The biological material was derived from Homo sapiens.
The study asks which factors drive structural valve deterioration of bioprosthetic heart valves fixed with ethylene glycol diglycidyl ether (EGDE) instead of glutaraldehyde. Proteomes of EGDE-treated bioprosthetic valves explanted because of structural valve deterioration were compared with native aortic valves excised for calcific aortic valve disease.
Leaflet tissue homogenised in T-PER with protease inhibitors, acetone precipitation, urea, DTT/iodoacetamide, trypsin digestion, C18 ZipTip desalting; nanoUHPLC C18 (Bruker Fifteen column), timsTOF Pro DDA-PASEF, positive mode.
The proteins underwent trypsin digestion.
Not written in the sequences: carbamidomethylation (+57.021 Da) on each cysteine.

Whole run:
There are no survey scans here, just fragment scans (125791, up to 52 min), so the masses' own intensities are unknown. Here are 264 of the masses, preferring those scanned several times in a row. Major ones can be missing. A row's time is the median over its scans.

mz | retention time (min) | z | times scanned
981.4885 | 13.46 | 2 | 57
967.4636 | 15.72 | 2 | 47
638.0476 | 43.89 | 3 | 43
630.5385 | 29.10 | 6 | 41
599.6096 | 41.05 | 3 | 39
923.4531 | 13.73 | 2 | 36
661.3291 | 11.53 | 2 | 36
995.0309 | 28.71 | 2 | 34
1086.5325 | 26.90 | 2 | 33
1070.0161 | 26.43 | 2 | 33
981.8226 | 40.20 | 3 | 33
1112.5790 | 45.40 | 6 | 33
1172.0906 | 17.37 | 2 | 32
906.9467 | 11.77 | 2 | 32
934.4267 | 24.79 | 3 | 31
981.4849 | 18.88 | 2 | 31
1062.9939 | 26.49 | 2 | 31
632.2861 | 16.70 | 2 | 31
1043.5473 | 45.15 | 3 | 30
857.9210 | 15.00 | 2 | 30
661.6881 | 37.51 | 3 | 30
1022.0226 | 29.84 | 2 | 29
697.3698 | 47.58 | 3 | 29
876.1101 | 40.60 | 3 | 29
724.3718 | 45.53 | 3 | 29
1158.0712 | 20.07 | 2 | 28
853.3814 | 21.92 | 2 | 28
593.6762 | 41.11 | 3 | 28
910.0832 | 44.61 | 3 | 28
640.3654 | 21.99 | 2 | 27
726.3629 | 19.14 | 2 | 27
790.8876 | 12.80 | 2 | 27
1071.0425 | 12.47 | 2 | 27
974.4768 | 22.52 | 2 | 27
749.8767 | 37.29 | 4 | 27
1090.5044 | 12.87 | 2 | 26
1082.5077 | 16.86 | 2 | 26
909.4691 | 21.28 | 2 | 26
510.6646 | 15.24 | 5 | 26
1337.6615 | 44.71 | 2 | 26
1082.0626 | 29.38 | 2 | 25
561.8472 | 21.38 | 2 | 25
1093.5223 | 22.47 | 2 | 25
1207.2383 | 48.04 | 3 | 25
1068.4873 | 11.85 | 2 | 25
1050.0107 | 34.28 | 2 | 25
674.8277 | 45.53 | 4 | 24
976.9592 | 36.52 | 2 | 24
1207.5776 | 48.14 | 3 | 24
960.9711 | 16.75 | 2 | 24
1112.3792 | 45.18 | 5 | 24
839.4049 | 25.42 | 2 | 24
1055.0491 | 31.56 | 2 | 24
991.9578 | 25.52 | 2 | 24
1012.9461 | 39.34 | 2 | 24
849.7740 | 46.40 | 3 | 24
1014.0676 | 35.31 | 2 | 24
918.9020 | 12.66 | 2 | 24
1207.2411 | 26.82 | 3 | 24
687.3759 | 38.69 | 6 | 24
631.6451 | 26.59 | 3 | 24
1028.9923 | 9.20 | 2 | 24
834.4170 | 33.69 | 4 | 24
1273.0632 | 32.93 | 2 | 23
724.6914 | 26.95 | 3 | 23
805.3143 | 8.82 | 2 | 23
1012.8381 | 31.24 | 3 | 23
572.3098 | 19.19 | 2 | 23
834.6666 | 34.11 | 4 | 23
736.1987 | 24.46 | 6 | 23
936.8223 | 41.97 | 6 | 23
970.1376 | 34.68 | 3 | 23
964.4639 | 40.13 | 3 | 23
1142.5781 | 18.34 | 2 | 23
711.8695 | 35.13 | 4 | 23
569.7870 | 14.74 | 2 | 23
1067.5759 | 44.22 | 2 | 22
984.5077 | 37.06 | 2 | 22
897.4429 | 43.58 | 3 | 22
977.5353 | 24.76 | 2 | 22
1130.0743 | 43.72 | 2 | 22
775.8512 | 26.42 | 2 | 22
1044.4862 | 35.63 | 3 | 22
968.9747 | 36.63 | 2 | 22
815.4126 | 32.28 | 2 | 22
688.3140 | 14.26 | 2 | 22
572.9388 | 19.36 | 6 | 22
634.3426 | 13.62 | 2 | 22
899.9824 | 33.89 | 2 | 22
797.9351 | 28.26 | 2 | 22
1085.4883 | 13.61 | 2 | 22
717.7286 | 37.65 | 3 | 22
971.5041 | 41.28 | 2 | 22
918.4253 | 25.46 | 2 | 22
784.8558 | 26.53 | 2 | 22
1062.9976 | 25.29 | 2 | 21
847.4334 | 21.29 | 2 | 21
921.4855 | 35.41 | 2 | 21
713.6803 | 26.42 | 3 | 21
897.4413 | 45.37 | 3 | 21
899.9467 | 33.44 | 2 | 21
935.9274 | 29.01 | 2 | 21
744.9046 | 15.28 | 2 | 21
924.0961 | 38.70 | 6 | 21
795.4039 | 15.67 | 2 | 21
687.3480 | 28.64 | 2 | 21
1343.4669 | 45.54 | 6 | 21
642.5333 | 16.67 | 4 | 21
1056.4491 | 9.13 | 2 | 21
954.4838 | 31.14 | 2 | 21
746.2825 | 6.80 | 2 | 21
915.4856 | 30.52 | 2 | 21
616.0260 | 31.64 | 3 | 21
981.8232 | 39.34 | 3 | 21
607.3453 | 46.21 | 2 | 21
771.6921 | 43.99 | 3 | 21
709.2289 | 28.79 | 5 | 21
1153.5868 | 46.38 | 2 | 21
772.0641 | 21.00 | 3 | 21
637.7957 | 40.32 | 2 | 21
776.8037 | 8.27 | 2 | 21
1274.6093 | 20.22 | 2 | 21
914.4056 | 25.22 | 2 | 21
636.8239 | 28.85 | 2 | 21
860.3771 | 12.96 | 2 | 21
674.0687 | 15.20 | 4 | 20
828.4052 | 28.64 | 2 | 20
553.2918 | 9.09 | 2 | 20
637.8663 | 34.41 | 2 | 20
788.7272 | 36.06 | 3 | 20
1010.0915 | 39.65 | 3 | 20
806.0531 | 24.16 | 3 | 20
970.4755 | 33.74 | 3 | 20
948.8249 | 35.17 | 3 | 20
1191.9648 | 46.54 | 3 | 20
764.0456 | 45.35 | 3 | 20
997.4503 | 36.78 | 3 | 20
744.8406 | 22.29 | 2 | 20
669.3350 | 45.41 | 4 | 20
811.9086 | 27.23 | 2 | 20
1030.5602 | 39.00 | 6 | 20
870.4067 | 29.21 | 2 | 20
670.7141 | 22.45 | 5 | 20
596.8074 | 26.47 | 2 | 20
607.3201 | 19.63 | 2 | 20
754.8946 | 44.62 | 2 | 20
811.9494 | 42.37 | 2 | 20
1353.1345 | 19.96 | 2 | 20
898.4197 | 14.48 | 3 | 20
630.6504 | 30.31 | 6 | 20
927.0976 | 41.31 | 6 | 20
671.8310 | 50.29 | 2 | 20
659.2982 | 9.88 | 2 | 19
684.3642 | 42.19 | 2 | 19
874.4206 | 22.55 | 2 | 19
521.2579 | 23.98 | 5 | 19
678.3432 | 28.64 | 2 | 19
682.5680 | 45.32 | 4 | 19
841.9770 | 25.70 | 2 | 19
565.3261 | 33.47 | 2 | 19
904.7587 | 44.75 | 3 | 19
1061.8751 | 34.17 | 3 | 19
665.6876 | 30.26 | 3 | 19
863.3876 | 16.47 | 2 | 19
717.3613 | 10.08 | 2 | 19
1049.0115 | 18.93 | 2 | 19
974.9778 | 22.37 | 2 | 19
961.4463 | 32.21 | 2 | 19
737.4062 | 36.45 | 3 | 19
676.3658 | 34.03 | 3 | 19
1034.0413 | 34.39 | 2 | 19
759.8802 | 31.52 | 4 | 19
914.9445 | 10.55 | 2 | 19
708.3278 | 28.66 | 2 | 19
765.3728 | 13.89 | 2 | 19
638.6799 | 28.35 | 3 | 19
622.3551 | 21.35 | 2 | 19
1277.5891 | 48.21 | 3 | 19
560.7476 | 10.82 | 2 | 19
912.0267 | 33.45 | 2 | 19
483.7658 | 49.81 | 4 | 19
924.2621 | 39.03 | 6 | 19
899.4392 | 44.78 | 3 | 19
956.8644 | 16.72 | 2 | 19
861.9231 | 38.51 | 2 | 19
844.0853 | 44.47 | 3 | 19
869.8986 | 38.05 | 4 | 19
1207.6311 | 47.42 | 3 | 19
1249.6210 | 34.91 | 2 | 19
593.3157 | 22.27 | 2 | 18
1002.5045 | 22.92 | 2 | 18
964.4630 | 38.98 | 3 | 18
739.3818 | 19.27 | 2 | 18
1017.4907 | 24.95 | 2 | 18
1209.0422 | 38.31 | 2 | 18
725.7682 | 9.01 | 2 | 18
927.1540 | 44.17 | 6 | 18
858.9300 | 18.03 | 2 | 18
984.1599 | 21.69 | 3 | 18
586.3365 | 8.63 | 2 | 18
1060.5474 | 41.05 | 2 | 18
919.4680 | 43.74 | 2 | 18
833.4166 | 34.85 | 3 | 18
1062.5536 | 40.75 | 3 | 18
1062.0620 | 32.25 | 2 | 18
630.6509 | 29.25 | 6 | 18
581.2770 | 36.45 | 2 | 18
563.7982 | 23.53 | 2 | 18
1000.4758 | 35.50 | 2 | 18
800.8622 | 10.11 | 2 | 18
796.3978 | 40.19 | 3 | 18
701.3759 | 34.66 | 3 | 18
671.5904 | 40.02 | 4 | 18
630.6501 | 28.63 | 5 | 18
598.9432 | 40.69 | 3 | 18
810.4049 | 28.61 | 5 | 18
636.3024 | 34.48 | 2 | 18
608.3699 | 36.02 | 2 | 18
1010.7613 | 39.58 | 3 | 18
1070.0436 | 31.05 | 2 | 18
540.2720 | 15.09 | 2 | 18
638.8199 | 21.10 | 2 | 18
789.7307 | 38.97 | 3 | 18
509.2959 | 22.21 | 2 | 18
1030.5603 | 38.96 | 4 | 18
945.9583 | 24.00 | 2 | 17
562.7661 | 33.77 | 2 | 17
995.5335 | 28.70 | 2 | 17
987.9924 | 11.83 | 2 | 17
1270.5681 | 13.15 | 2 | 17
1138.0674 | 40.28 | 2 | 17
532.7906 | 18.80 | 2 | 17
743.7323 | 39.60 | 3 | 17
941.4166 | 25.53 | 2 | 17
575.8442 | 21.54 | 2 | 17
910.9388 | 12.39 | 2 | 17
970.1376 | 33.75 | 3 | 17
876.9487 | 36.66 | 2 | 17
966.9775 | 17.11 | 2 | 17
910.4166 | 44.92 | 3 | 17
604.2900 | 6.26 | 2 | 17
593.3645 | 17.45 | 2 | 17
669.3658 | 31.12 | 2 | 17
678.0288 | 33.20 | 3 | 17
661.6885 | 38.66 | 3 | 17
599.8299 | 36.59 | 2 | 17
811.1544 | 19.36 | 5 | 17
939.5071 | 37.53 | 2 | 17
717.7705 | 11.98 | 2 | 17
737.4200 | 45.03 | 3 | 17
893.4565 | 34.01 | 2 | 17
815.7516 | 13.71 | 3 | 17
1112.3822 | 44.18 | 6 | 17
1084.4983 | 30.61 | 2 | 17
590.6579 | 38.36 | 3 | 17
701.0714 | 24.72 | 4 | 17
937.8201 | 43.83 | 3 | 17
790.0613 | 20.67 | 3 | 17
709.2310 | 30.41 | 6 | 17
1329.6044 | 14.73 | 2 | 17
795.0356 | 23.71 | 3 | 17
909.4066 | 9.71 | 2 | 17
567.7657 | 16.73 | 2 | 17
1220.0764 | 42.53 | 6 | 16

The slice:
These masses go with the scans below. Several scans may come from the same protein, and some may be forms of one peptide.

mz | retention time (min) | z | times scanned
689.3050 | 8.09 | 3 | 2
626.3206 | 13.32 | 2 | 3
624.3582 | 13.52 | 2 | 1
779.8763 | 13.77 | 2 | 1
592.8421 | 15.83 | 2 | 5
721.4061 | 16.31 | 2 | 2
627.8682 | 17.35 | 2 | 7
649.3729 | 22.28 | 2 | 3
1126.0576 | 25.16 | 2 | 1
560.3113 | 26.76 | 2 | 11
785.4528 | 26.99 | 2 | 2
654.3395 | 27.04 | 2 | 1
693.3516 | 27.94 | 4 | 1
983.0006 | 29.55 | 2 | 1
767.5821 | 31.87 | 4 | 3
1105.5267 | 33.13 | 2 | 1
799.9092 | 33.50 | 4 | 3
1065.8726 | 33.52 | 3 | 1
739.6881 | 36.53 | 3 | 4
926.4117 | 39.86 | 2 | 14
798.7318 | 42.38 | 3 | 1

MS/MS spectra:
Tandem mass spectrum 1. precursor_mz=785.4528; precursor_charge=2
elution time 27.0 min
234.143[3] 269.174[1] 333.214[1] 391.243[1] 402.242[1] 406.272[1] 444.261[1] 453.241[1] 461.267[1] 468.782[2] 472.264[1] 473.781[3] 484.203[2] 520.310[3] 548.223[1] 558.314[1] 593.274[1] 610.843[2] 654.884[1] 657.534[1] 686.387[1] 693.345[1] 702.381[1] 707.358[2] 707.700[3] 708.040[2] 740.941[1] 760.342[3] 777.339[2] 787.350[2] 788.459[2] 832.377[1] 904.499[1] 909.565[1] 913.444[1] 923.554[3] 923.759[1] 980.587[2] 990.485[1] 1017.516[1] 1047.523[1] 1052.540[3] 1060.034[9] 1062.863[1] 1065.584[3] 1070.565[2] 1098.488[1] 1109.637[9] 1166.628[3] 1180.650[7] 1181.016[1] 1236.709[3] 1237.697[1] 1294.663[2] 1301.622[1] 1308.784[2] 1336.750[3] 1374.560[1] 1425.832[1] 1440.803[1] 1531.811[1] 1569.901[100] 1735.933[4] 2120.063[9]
Fragment ions: 1569.901 [prec] | 1109.637 [b11] | 1180.650 [b12] | 234.143 [y2] | 1336.750 [b14] | 980.587 [b10] | 610.843 [b13-NH3(2+)] | 909.565 [b9] | 333.214 [y3] | 1237.697 [b13] | 461.267 [y5]
Likeliest peptide: GILALRDVAAEAGVSK, 90%
Protein: Cartilage acidic protein 1 (CRTAC1, Q9NQ79)

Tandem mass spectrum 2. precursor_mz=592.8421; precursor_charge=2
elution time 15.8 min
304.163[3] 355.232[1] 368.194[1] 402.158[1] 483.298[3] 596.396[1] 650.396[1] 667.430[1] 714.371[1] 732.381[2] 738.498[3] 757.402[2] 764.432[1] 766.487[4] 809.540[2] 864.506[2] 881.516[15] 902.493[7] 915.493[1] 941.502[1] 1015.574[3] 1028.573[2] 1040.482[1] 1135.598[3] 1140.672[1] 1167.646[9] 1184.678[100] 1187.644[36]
Fragment ions: 1184.678 [prec] | 881.516 [b8] | 766.487 [b7] | 304.163 [y2] | 738.498 [a7] | 483.298 [b4] | 1028.573 [y9] | 864.506 [b8-NH3] | 667.430 [b6] | 596.396 [b5] | 915.493 [y8] | 650.396 [b6-NH3] | 402.158 [y3-NH3]
Likeliest peptide: RLVNIAVDER, 99%
Protein: Cartilage acidic protein 1 (CRTAC1, Q9NQ79)

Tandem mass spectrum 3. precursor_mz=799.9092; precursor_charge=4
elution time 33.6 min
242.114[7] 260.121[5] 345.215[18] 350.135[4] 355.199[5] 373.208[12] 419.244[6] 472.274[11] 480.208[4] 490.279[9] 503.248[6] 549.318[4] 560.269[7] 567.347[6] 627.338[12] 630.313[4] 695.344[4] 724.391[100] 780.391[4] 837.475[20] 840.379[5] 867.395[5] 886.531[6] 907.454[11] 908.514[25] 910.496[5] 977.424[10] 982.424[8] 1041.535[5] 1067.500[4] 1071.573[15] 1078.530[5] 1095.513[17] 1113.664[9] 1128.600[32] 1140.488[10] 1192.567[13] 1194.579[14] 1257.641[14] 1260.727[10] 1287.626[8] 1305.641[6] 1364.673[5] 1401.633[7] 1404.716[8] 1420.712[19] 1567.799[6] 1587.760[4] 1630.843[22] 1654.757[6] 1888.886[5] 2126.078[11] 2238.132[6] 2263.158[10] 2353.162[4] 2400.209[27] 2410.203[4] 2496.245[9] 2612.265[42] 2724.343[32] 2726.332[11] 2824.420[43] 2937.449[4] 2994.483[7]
Fragment ions: 724.391 [y6] | 2824.420 [y26] | 2612.265 [y24] | 1128.600 [y10] | 908.514 [y8] | 1630.843 [y14] | 837.475 [y7] | 1420.712 [y12] | 345.215 [a4] | 1071.573 [y9] | 1257.641 [y11] | 373.208 [b4] | 627.338 [y5] | 472.274 [b5] | 490.279 [y4] | 242.114 [b3-H2O] | 560.269 [int. PIYEG] | 2994.483 [y28] | 567.347 [b6-H2O] | 2238.132 [y20] | 419.244 [y3] | 503.248 [int. PIYE] | 260.121 [b3] | 1041.535 [y18(2+)] | 355.199 [b4-H2O] | 2937.449 [y27] | 350.135 [int. YEG] | 2410.203 [y22] | 2353.162 [y21]
Likeliest peptide: TTGIVLDSGDGVTHNVPIYEGYALPHAIMR, 99%
Protein: Actin, aortic smooth muscle (ACTA2, P62736) (or a close relative)

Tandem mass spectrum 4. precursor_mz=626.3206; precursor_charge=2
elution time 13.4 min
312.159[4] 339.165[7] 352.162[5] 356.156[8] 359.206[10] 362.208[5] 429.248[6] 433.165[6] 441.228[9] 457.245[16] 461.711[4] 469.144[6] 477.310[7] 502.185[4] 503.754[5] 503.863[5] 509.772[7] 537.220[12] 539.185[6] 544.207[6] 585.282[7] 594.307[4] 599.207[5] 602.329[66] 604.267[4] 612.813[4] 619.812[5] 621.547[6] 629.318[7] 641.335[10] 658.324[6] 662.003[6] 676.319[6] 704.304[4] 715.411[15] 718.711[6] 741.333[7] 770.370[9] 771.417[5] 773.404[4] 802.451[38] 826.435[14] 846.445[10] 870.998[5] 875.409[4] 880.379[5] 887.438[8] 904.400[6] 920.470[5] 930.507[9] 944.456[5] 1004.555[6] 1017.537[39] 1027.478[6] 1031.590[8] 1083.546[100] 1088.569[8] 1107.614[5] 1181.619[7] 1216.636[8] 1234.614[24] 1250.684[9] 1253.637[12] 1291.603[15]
Fragment ions: 602.329 [y6] | 1017.537 [y10] | 802.451 [y8] | 457.245 [y9-NH3(2+)] | 715.411 [y7] | 359.206 [y3] | 930.507 [y9] | 1088.569 [y11]
Likeliest peptide: YASQSISGVPSR, 99%
Protein: Immunoglobulin kappa variable 6D-21 (IGKV6D-21, A0A0A0MT36) (or a close relative)

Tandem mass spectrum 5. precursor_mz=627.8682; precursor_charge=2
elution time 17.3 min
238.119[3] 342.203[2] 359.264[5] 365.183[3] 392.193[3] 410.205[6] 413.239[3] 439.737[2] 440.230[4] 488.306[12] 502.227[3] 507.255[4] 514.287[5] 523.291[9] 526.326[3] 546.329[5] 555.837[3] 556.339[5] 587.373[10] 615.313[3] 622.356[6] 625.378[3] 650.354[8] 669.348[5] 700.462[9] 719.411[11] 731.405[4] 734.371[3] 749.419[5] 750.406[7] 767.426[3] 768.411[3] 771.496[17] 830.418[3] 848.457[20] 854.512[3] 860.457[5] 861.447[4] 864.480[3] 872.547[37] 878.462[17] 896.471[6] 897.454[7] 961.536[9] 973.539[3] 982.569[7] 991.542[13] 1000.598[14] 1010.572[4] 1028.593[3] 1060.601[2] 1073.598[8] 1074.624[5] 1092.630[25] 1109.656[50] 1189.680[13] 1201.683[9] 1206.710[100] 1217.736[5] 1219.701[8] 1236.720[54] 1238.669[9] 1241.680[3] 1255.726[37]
Fragment ions: -
Likeliest peptide: no reliable match

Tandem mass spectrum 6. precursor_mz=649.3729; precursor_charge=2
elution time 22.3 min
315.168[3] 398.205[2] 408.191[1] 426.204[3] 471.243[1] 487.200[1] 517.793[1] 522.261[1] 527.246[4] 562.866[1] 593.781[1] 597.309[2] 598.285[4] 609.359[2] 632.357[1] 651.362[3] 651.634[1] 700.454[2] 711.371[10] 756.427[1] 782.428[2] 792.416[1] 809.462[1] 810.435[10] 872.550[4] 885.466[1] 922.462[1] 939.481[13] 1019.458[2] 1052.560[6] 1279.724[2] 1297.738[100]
Fragment ions: -
Likeliest peptide: no reliable match

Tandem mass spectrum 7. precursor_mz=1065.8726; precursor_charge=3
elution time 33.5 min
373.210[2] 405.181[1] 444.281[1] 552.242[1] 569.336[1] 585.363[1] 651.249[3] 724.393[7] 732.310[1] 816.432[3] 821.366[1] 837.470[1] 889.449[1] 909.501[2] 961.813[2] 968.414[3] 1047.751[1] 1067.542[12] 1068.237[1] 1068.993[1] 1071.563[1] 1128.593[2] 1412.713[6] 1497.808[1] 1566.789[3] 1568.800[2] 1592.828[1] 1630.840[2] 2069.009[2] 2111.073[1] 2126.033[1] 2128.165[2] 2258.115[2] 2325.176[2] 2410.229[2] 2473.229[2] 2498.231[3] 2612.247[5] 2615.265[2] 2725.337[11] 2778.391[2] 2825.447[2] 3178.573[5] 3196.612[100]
Fragment ions: -
Likeliest peptide: not identified

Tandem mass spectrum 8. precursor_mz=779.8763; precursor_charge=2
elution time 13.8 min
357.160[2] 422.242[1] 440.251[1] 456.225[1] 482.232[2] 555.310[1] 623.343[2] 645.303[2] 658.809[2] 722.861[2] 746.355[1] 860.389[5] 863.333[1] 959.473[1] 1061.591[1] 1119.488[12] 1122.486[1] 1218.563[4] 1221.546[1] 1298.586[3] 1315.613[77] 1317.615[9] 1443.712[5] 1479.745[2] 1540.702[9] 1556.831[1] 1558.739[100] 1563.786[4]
Fragment ions: 1558.739 [prec] | 1315.613 [y11] | 1119.488 [y9] | 860.389 [y7] | 1443.712 [y12] | 1218.563 [y10] | 1298.586 [y11-NH3] | 645.303 [y5] | 482.232 [y4] | 357.160 [int. PVC] | 440.251 [b4] | 959.473 [y8] | 422.242 [b4-H2O] | 1221.546 [b11] | 746.355 [y6] | 456.225 [int. PVCV]
Likeliest peptide: DKPVCVNTYGSYR, 90%
Protein: Cartilage acidic protein 1 (CRTAC1, Q9NQ79)

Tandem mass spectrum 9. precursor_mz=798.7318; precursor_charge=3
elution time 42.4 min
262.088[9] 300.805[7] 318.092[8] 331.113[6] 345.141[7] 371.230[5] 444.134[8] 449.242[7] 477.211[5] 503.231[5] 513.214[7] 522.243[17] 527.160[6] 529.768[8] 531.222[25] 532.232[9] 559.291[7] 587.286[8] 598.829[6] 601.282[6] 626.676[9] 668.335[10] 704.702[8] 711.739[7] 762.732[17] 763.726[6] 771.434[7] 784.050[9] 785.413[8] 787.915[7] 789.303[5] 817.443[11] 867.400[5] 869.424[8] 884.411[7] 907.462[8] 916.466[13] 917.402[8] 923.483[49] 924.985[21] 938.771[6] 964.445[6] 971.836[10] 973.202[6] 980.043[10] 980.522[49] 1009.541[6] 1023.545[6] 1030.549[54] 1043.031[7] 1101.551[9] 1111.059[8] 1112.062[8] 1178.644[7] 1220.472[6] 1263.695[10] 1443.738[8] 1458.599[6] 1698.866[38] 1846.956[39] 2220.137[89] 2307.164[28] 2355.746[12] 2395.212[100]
Fragment ions: 2220.137 [y18] | 1030.549 [y17(2+)] | 923.483 [y15(2+)] | 1698.866 [y14] | 2307.164 [y19] | 531.222 [b5-H2O] | 522.243 [int. CTLF] | 817.443 [y7] | 1101.551 [y18-H2O(2+)]
Likeliest peptide: SSCTLFQDIFQHLDKAVEQK, 90%
Protein: Multiple inositol polyphosphate phosphatase 1 (MINPP1, Q9UNW1)

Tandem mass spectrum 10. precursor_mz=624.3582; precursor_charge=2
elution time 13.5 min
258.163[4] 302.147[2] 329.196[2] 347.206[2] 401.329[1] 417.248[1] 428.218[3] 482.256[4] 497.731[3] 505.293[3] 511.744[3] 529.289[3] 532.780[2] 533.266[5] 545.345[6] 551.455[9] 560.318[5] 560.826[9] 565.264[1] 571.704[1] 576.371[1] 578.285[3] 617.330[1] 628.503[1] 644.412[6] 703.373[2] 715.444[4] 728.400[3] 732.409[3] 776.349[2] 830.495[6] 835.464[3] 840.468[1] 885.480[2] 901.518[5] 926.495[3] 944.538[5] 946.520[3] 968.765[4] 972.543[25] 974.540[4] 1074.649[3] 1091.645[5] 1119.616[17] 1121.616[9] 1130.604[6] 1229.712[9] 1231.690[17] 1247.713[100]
Fragment ions: 1247.713 [prec] | 972.543 [y9] | 1119.616 [y10] | 644.412 [y5] | 545.345 [y4] | 944.538 [b9] | 901.518 [y8] | 533.266 [b5] | 560.318 [y10(2+)] | 715.444 [y6] | 258.163 [b2-H2O] | 703.373 [b7] | 347.206 [b3] | 329.196 [b3-H2O] | 417.248 [y3]
Likeliest peptide: KFAADAVKLER, 99%
Protein: Transaldolase (TALDO1, P37837)

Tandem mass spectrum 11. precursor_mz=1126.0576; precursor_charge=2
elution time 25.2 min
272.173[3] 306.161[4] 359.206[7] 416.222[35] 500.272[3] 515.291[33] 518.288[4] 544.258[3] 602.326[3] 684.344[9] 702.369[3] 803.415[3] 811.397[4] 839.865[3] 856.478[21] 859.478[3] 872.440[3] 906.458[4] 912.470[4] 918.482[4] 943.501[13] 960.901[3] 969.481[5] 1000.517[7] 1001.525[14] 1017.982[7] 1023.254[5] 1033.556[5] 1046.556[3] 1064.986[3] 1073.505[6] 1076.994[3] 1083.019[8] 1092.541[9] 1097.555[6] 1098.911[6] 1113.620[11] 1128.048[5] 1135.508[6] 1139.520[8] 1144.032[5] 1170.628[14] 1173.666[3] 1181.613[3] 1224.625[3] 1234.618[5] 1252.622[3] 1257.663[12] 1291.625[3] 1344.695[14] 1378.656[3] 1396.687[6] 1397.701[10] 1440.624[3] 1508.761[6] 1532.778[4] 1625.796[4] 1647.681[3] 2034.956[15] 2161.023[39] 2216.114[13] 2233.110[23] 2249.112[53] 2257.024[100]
Fragment ions: 1135.508 [y11] | 1532.778 [y14] | 906.458 [b16-H2O(2+)] | 1291.625 [y12]
Likeliest peptide: HLQSHDKLRPFGCPVGGCGK via the M+1 peak, 30%; alternatively GTPPFSVSWFKGSSELVPGDR via the M+1 peak, 15%
The fragments do not clearly separate these candidates.

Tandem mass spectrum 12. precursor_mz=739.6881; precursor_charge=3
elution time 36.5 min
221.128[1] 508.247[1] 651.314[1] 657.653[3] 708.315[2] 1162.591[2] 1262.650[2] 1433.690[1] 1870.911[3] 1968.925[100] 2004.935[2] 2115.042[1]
Fragment ions: -
Likeliest peptide: unidentified

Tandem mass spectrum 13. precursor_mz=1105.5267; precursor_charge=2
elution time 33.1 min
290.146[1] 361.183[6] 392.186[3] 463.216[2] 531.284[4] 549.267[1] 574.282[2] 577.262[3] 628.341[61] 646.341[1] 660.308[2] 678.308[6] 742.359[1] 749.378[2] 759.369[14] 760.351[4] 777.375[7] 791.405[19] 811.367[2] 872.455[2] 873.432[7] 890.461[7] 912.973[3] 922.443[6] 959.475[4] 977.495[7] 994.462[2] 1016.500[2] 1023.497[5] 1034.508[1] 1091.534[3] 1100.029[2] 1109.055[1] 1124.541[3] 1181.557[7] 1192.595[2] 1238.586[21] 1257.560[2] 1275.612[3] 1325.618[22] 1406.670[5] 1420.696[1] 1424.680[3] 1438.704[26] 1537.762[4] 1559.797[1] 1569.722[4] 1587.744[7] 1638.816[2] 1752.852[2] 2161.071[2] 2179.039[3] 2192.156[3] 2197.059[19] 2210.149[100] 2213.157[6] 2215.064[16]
Fragment ions: -
Likeliest peptide: unassigned

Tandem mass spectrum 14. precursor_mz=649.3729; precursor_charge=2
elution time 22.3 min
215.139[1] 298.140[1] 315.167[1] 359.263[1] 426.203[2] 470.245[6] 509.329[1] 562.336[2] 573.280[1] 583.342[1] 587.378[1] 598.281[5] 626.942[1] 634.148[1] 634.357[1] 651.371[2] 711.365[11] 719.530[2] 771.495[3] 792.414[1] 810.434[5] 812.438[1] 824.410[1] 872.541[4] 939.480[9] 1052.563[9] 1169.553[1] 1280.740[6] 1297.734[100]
Fragment ions: -
Likeliest peptide: unknown

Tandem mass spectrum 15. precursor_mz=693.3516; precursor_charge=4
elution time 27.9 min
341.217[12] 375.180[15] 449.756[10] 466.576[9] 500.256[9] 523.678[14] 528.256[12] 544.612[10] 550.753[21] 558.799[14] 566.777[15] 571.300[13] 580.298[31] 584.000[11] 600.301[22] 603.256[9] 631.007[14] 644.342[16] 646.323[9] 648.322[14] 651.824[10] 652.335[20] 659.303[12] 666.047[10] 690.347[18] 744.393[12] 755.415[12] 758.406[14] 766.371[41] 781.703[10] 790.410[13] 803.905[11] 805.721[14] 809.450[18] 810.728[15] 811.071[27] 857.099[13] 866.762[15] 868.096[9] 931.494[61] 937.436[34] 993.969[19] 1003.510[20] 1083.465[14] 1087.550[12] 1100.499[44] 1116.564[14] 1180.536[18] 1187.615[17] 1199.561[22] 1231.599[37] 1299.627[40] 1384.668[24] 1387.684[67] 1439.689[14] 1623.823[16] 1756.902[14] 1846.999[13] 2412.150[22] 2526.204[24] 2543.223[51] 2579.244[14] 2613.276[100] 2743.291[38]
Fragment ions: 2543.223 [y22] | 1100.499 [y9] | 766.371 [y6] | 937.436 [y8] | 580.298 [y5] | 2526.204 [y22-NH3] | 2412.150 [y21-H2O] | 1199.561 [y10] | 550.753 [y9(2+)] | 375.180 [y6-NH3(2+)] | 810.728 [y21(3+)] | 1116.564 [b11] | 631.007 [b18(3+)] | 2579.244 [b24-NH3] | 1083.465 [y9-NH3] | 648.322 [y11-NH3(2+)] | 571.300 [y15(3+)] | 1087.550 [b20-NH3(2+)] | 341.217 [b4]
Likeliest peptide: GVALADFNRDGKVDIVYGNWNGPHR, 90%
Protein: Cartilage acidic protein 1 (CRTAC1, Q9NQ79)

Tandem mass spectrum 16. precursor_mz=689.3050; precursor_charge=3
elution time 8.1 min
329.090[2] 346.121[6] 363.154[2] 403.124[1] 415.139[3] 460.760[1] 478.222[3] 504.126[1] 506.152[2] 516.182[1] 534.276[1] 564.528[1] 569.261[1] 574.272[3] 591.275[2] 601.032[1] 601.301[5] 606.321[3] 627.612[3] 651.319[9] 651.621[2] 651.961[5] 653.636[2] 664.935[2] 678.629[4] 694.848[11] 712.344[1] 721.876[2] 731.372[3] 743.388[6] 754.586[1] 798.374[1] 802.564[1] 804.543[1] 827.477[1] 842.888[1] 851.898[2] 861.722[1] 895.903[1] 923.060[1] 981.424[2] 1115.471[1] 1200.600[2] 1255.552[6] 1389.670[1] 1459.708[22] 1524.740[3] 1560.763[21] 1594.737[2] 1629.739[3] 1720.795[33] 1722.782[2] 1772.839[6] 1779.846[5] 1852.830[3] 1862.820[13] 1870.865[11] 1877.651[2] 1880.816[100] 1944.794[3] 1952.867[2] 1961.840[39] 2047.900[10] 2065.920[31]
Fragment ions: 1880.816 [y16] | 1720.795 [y15] | 1459.708 [y13] | 1560.763 [y14] | 1862.820 [y16-H2O] | 694.848 [y12(2+)] | 651.319 [y11(2+)] | 743.388 [y6] | 346.121 [b3] | 478.222 [y4] | 627.612 [y16(3+)] | 606.321 [y5] | 574.272 [y15(3+)] | 506.152 [b4] | 1200.600 [y10] | 851.898 [y15-H2O(2+)] | 329.090 [b3-NH3]
Likeliest peptide: NACCTASTSQELHKDTSR, 99%
Protein: Folate receptor beta (FOLR2, P14207) (or a close relative)

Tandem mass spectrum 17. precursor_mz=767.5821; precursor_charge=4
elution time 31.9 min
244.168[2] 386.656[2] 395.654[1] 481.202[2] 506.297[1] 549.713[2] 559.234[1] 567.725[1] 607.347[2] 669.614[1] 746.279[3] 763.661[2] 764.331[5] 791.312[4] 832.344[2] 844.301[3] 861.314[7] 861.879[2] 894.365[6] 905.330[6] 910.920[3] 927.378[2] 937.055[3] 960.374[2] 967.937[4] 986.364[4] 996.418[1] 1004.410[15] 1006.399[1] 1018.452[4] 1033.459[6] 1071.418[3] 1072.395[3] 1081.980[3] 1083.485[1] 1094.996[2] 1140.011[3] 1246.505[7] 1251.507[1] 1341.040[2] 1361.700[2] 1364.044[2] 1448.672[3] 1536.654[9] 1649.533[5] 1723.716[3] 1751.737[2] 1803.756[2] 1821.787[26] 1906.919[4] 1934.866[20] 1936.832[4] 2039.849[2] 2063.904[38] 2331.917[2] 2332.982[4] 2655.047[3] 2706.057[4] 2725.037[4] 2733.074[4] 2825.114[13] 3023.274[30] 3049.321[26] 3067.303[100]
Fragment ions: -
Likeliest peptide: unassigned

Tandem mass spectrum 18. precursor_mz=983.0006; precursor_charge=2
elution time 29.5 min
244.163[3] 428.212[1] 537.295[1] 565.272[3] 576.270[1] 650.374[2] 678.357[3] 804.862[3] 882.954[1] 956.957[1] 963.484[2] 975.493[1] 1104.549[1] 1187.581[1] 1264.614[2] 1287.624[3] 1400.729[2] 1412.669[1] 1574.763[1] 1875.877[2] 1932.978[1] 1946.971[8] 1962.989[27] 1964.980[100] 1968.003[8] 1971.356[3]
Fragment ions: 1964.980 [prec] | 678.357 [b6] | 1287.624 [y10] | 565.272 [b5] | 244.163 [y2] | 1264.614 [b11] | 428.212 [b4] | 576.270 [b10(2+)]
Likeliest peptide: VQEAHLTEDQIFYFPK, 90%
Protein: Complement component C8 gamma chain (C8G, P07360)

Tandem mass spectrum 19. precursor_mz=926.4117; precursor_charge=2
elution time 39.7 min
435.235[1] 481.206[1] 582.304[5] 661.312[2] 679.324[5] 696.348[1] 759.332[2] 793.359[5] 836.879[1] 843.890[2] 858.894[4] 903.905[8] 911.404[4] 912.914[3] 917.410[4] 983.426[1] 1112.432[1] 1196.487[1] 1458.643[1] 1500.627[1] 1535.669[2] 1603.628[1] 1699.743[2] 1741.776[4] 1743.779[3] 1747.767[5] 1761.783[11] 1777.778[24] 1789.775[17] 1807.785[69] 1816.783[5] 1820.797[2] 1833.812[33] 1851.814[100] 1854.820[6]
Fragment ions: -
Likeliest peptide: no reliable match

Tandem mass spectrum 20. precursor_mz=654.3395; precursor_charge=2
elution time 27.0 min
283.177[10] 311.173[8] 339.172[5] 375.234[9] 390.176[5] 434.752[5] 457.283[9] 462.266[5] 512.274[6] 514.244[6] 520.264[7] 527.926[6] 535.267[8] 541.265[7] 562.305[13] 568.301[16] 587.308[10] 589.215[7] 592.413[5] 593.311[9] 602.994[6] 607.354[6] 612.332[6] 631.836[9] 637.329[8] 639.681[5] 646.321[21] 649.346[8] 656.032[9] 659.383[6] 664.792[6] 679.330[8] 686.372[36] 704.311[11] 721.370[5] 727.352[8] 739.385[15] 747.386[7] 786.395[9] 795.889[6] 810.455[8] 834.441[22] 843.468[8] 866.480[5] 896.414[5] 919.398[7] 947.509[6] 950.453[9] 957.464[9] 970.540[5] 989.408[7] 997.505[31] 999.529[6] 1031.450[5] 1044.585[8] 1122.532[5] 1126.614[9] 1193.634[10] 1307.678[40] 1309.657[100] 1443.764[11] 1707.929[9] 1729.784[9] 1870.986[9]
Fragment ions: 1307.678 [prec] | 997.505 [y8] | 834.441 [y7] | 283.177 [a3] | 1193.634 [y10] | 587.308 [b5] | 375.234 [y3] | 593.311 [y5] | 311.173 [b3] | 721.370 [y6] | 462.266 [y4]
Likeliest peptide: NT(-18.01)LYLQMSSLR, 85%
Protein: Immunoglobulin heavy variable 3-64D (IGHV3-64D, A0A0J9YX35)

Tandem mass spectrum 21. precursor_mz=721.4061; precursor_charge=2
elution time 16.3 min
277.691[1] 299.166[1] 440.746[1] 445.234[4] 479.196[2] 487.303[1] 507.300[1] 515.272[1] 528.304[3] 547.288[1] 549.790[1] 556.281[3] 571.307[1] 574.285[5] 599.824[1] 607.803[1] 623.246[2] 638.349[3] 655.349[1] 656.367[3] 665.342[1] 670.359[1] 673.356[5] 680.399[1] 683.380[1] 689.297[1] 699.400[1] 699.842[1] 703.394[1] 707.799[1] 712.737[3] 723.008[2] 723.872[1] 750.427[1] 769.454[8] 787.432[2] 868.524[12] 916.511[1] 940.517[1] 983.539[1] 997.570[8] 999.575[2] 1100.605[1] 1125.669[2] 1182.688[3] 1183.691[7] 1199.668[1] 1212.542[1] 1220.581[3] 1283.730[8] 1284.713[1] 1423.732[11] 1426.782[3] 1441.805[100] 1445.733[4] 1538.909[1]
Fragment ions: 1441.805 [prec] | 868.524 [y8] | 997.570 [y9] | 1283.730 [y12] | 769.454 [y7] | 673.356 [b7] | 574.285 [b6] | 445.234 [b5] | 656.367 [y6] | 528.304 [y5] | 1182.688 [y11] | 556.281 [b6-H2O] | 1125.669 [y10] | 571.307 [b11(2+)] | 599.824 [b12(2+)] | 655.349 [b7-H2O]
Likeliest peptide: SATGKEVLQNLGPK, 99%
Protein: Isoform LCRMP-4 of Dihydropyrimidinase-related protein 3 (DPYSL3, Q14195-2)

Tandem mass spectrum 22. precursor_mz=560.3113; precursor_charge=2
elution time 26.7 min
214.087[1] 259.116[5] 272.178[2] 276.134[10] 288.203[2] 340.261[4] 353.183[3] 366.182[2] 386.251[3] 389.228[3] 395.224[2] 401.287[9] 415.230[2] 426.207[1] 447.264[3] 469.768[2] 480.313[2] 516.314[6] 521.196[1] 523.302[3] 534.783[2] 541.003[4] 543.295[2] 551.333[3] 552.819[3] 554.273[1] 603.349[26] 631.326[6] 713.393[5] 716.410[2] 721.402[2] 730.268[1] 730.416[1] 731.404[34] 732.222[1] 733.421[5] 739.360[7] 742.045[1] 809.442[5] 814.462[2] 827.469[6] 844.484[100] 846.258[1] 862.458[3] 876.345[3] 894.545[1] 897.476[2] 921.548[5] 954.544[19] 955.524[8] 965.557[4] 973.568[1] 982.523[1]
Fragment ions: 844.484 [y7] | 731.404 [y6] | 603.349 [y5] | 954.544 [y8-H2O] | 276.134 [b2] | 401.287 [y3] | 955.524 [y8-NH3] | 516.314 [y4] | 827.469 [y7-NH3] | 713.393 [y6-H2O] | 288.203 [y2]
Likeliest peptide: FQLQSDLLR, 99%
Protein: Galactose mutarotase (GALM, Q96C23)

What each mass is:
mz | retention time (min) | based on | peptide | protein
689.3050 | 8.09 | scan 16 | NACCTASTSQELHKDTSR | FOLR2 (or a close relative)
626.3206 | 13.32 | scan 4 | YASQSISGVPSR | IGKV6D-21 (or a close relative)
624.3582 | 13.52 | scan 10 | KFAADAVKLER | TALDO1
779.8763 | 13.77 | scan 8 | DKPVCVNTYGSYR | CRTAC1
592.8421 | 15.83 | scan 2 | RLVNIAVDER | CRTAC1
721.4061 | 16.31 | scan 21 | SATGKEVLQNLGPK | DPYSL3
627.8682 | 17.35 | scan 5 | not assigned | -
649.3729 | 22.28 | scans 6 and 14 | not assigned | -
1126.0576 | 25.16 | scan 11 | HLQSHDKLRPFGCPVGGCGK via the M+1 peak (only a guess) | -
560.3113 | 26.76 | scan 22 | FQLQSDLLR | GALM
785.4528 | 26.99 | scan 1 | GILALRDVAAEAGVSK | CRTAC1
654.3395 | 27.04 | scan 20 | NT(-18.01)LYLQMSSLR | IGHV3-64D
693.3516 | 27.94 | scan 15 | GVALADFNRDGKVDIVYGNWNGPHR | CRTAC1
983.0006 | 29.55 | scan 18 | VQEAHLTEDQIFYFPK | C8G
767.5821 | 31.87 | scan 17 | not assigned | -
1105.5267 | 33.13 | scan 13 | not assigned | -
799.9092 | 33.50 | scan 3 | TTGIVLDSGDGVTHNVPIYEGYALPHAIMR | ACTA2 (or a close relative)
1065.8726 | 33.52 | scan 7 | not assigned | -
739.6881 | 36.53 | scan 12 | not assigned | -
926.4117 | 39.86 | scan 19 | not assigned | -
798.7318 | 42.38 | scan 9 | SSCTLFQDIFQHLDKAVEQK | MINPP1

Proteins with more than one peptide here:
- Scans 1, 2, 8 and 15: 4 peptides of Cartilage acidic protein 1 (CRTAC1, Q9NQ79). These scans cover residues 91-100, 221-236, 294-318 and 573-585 of its 661 residues.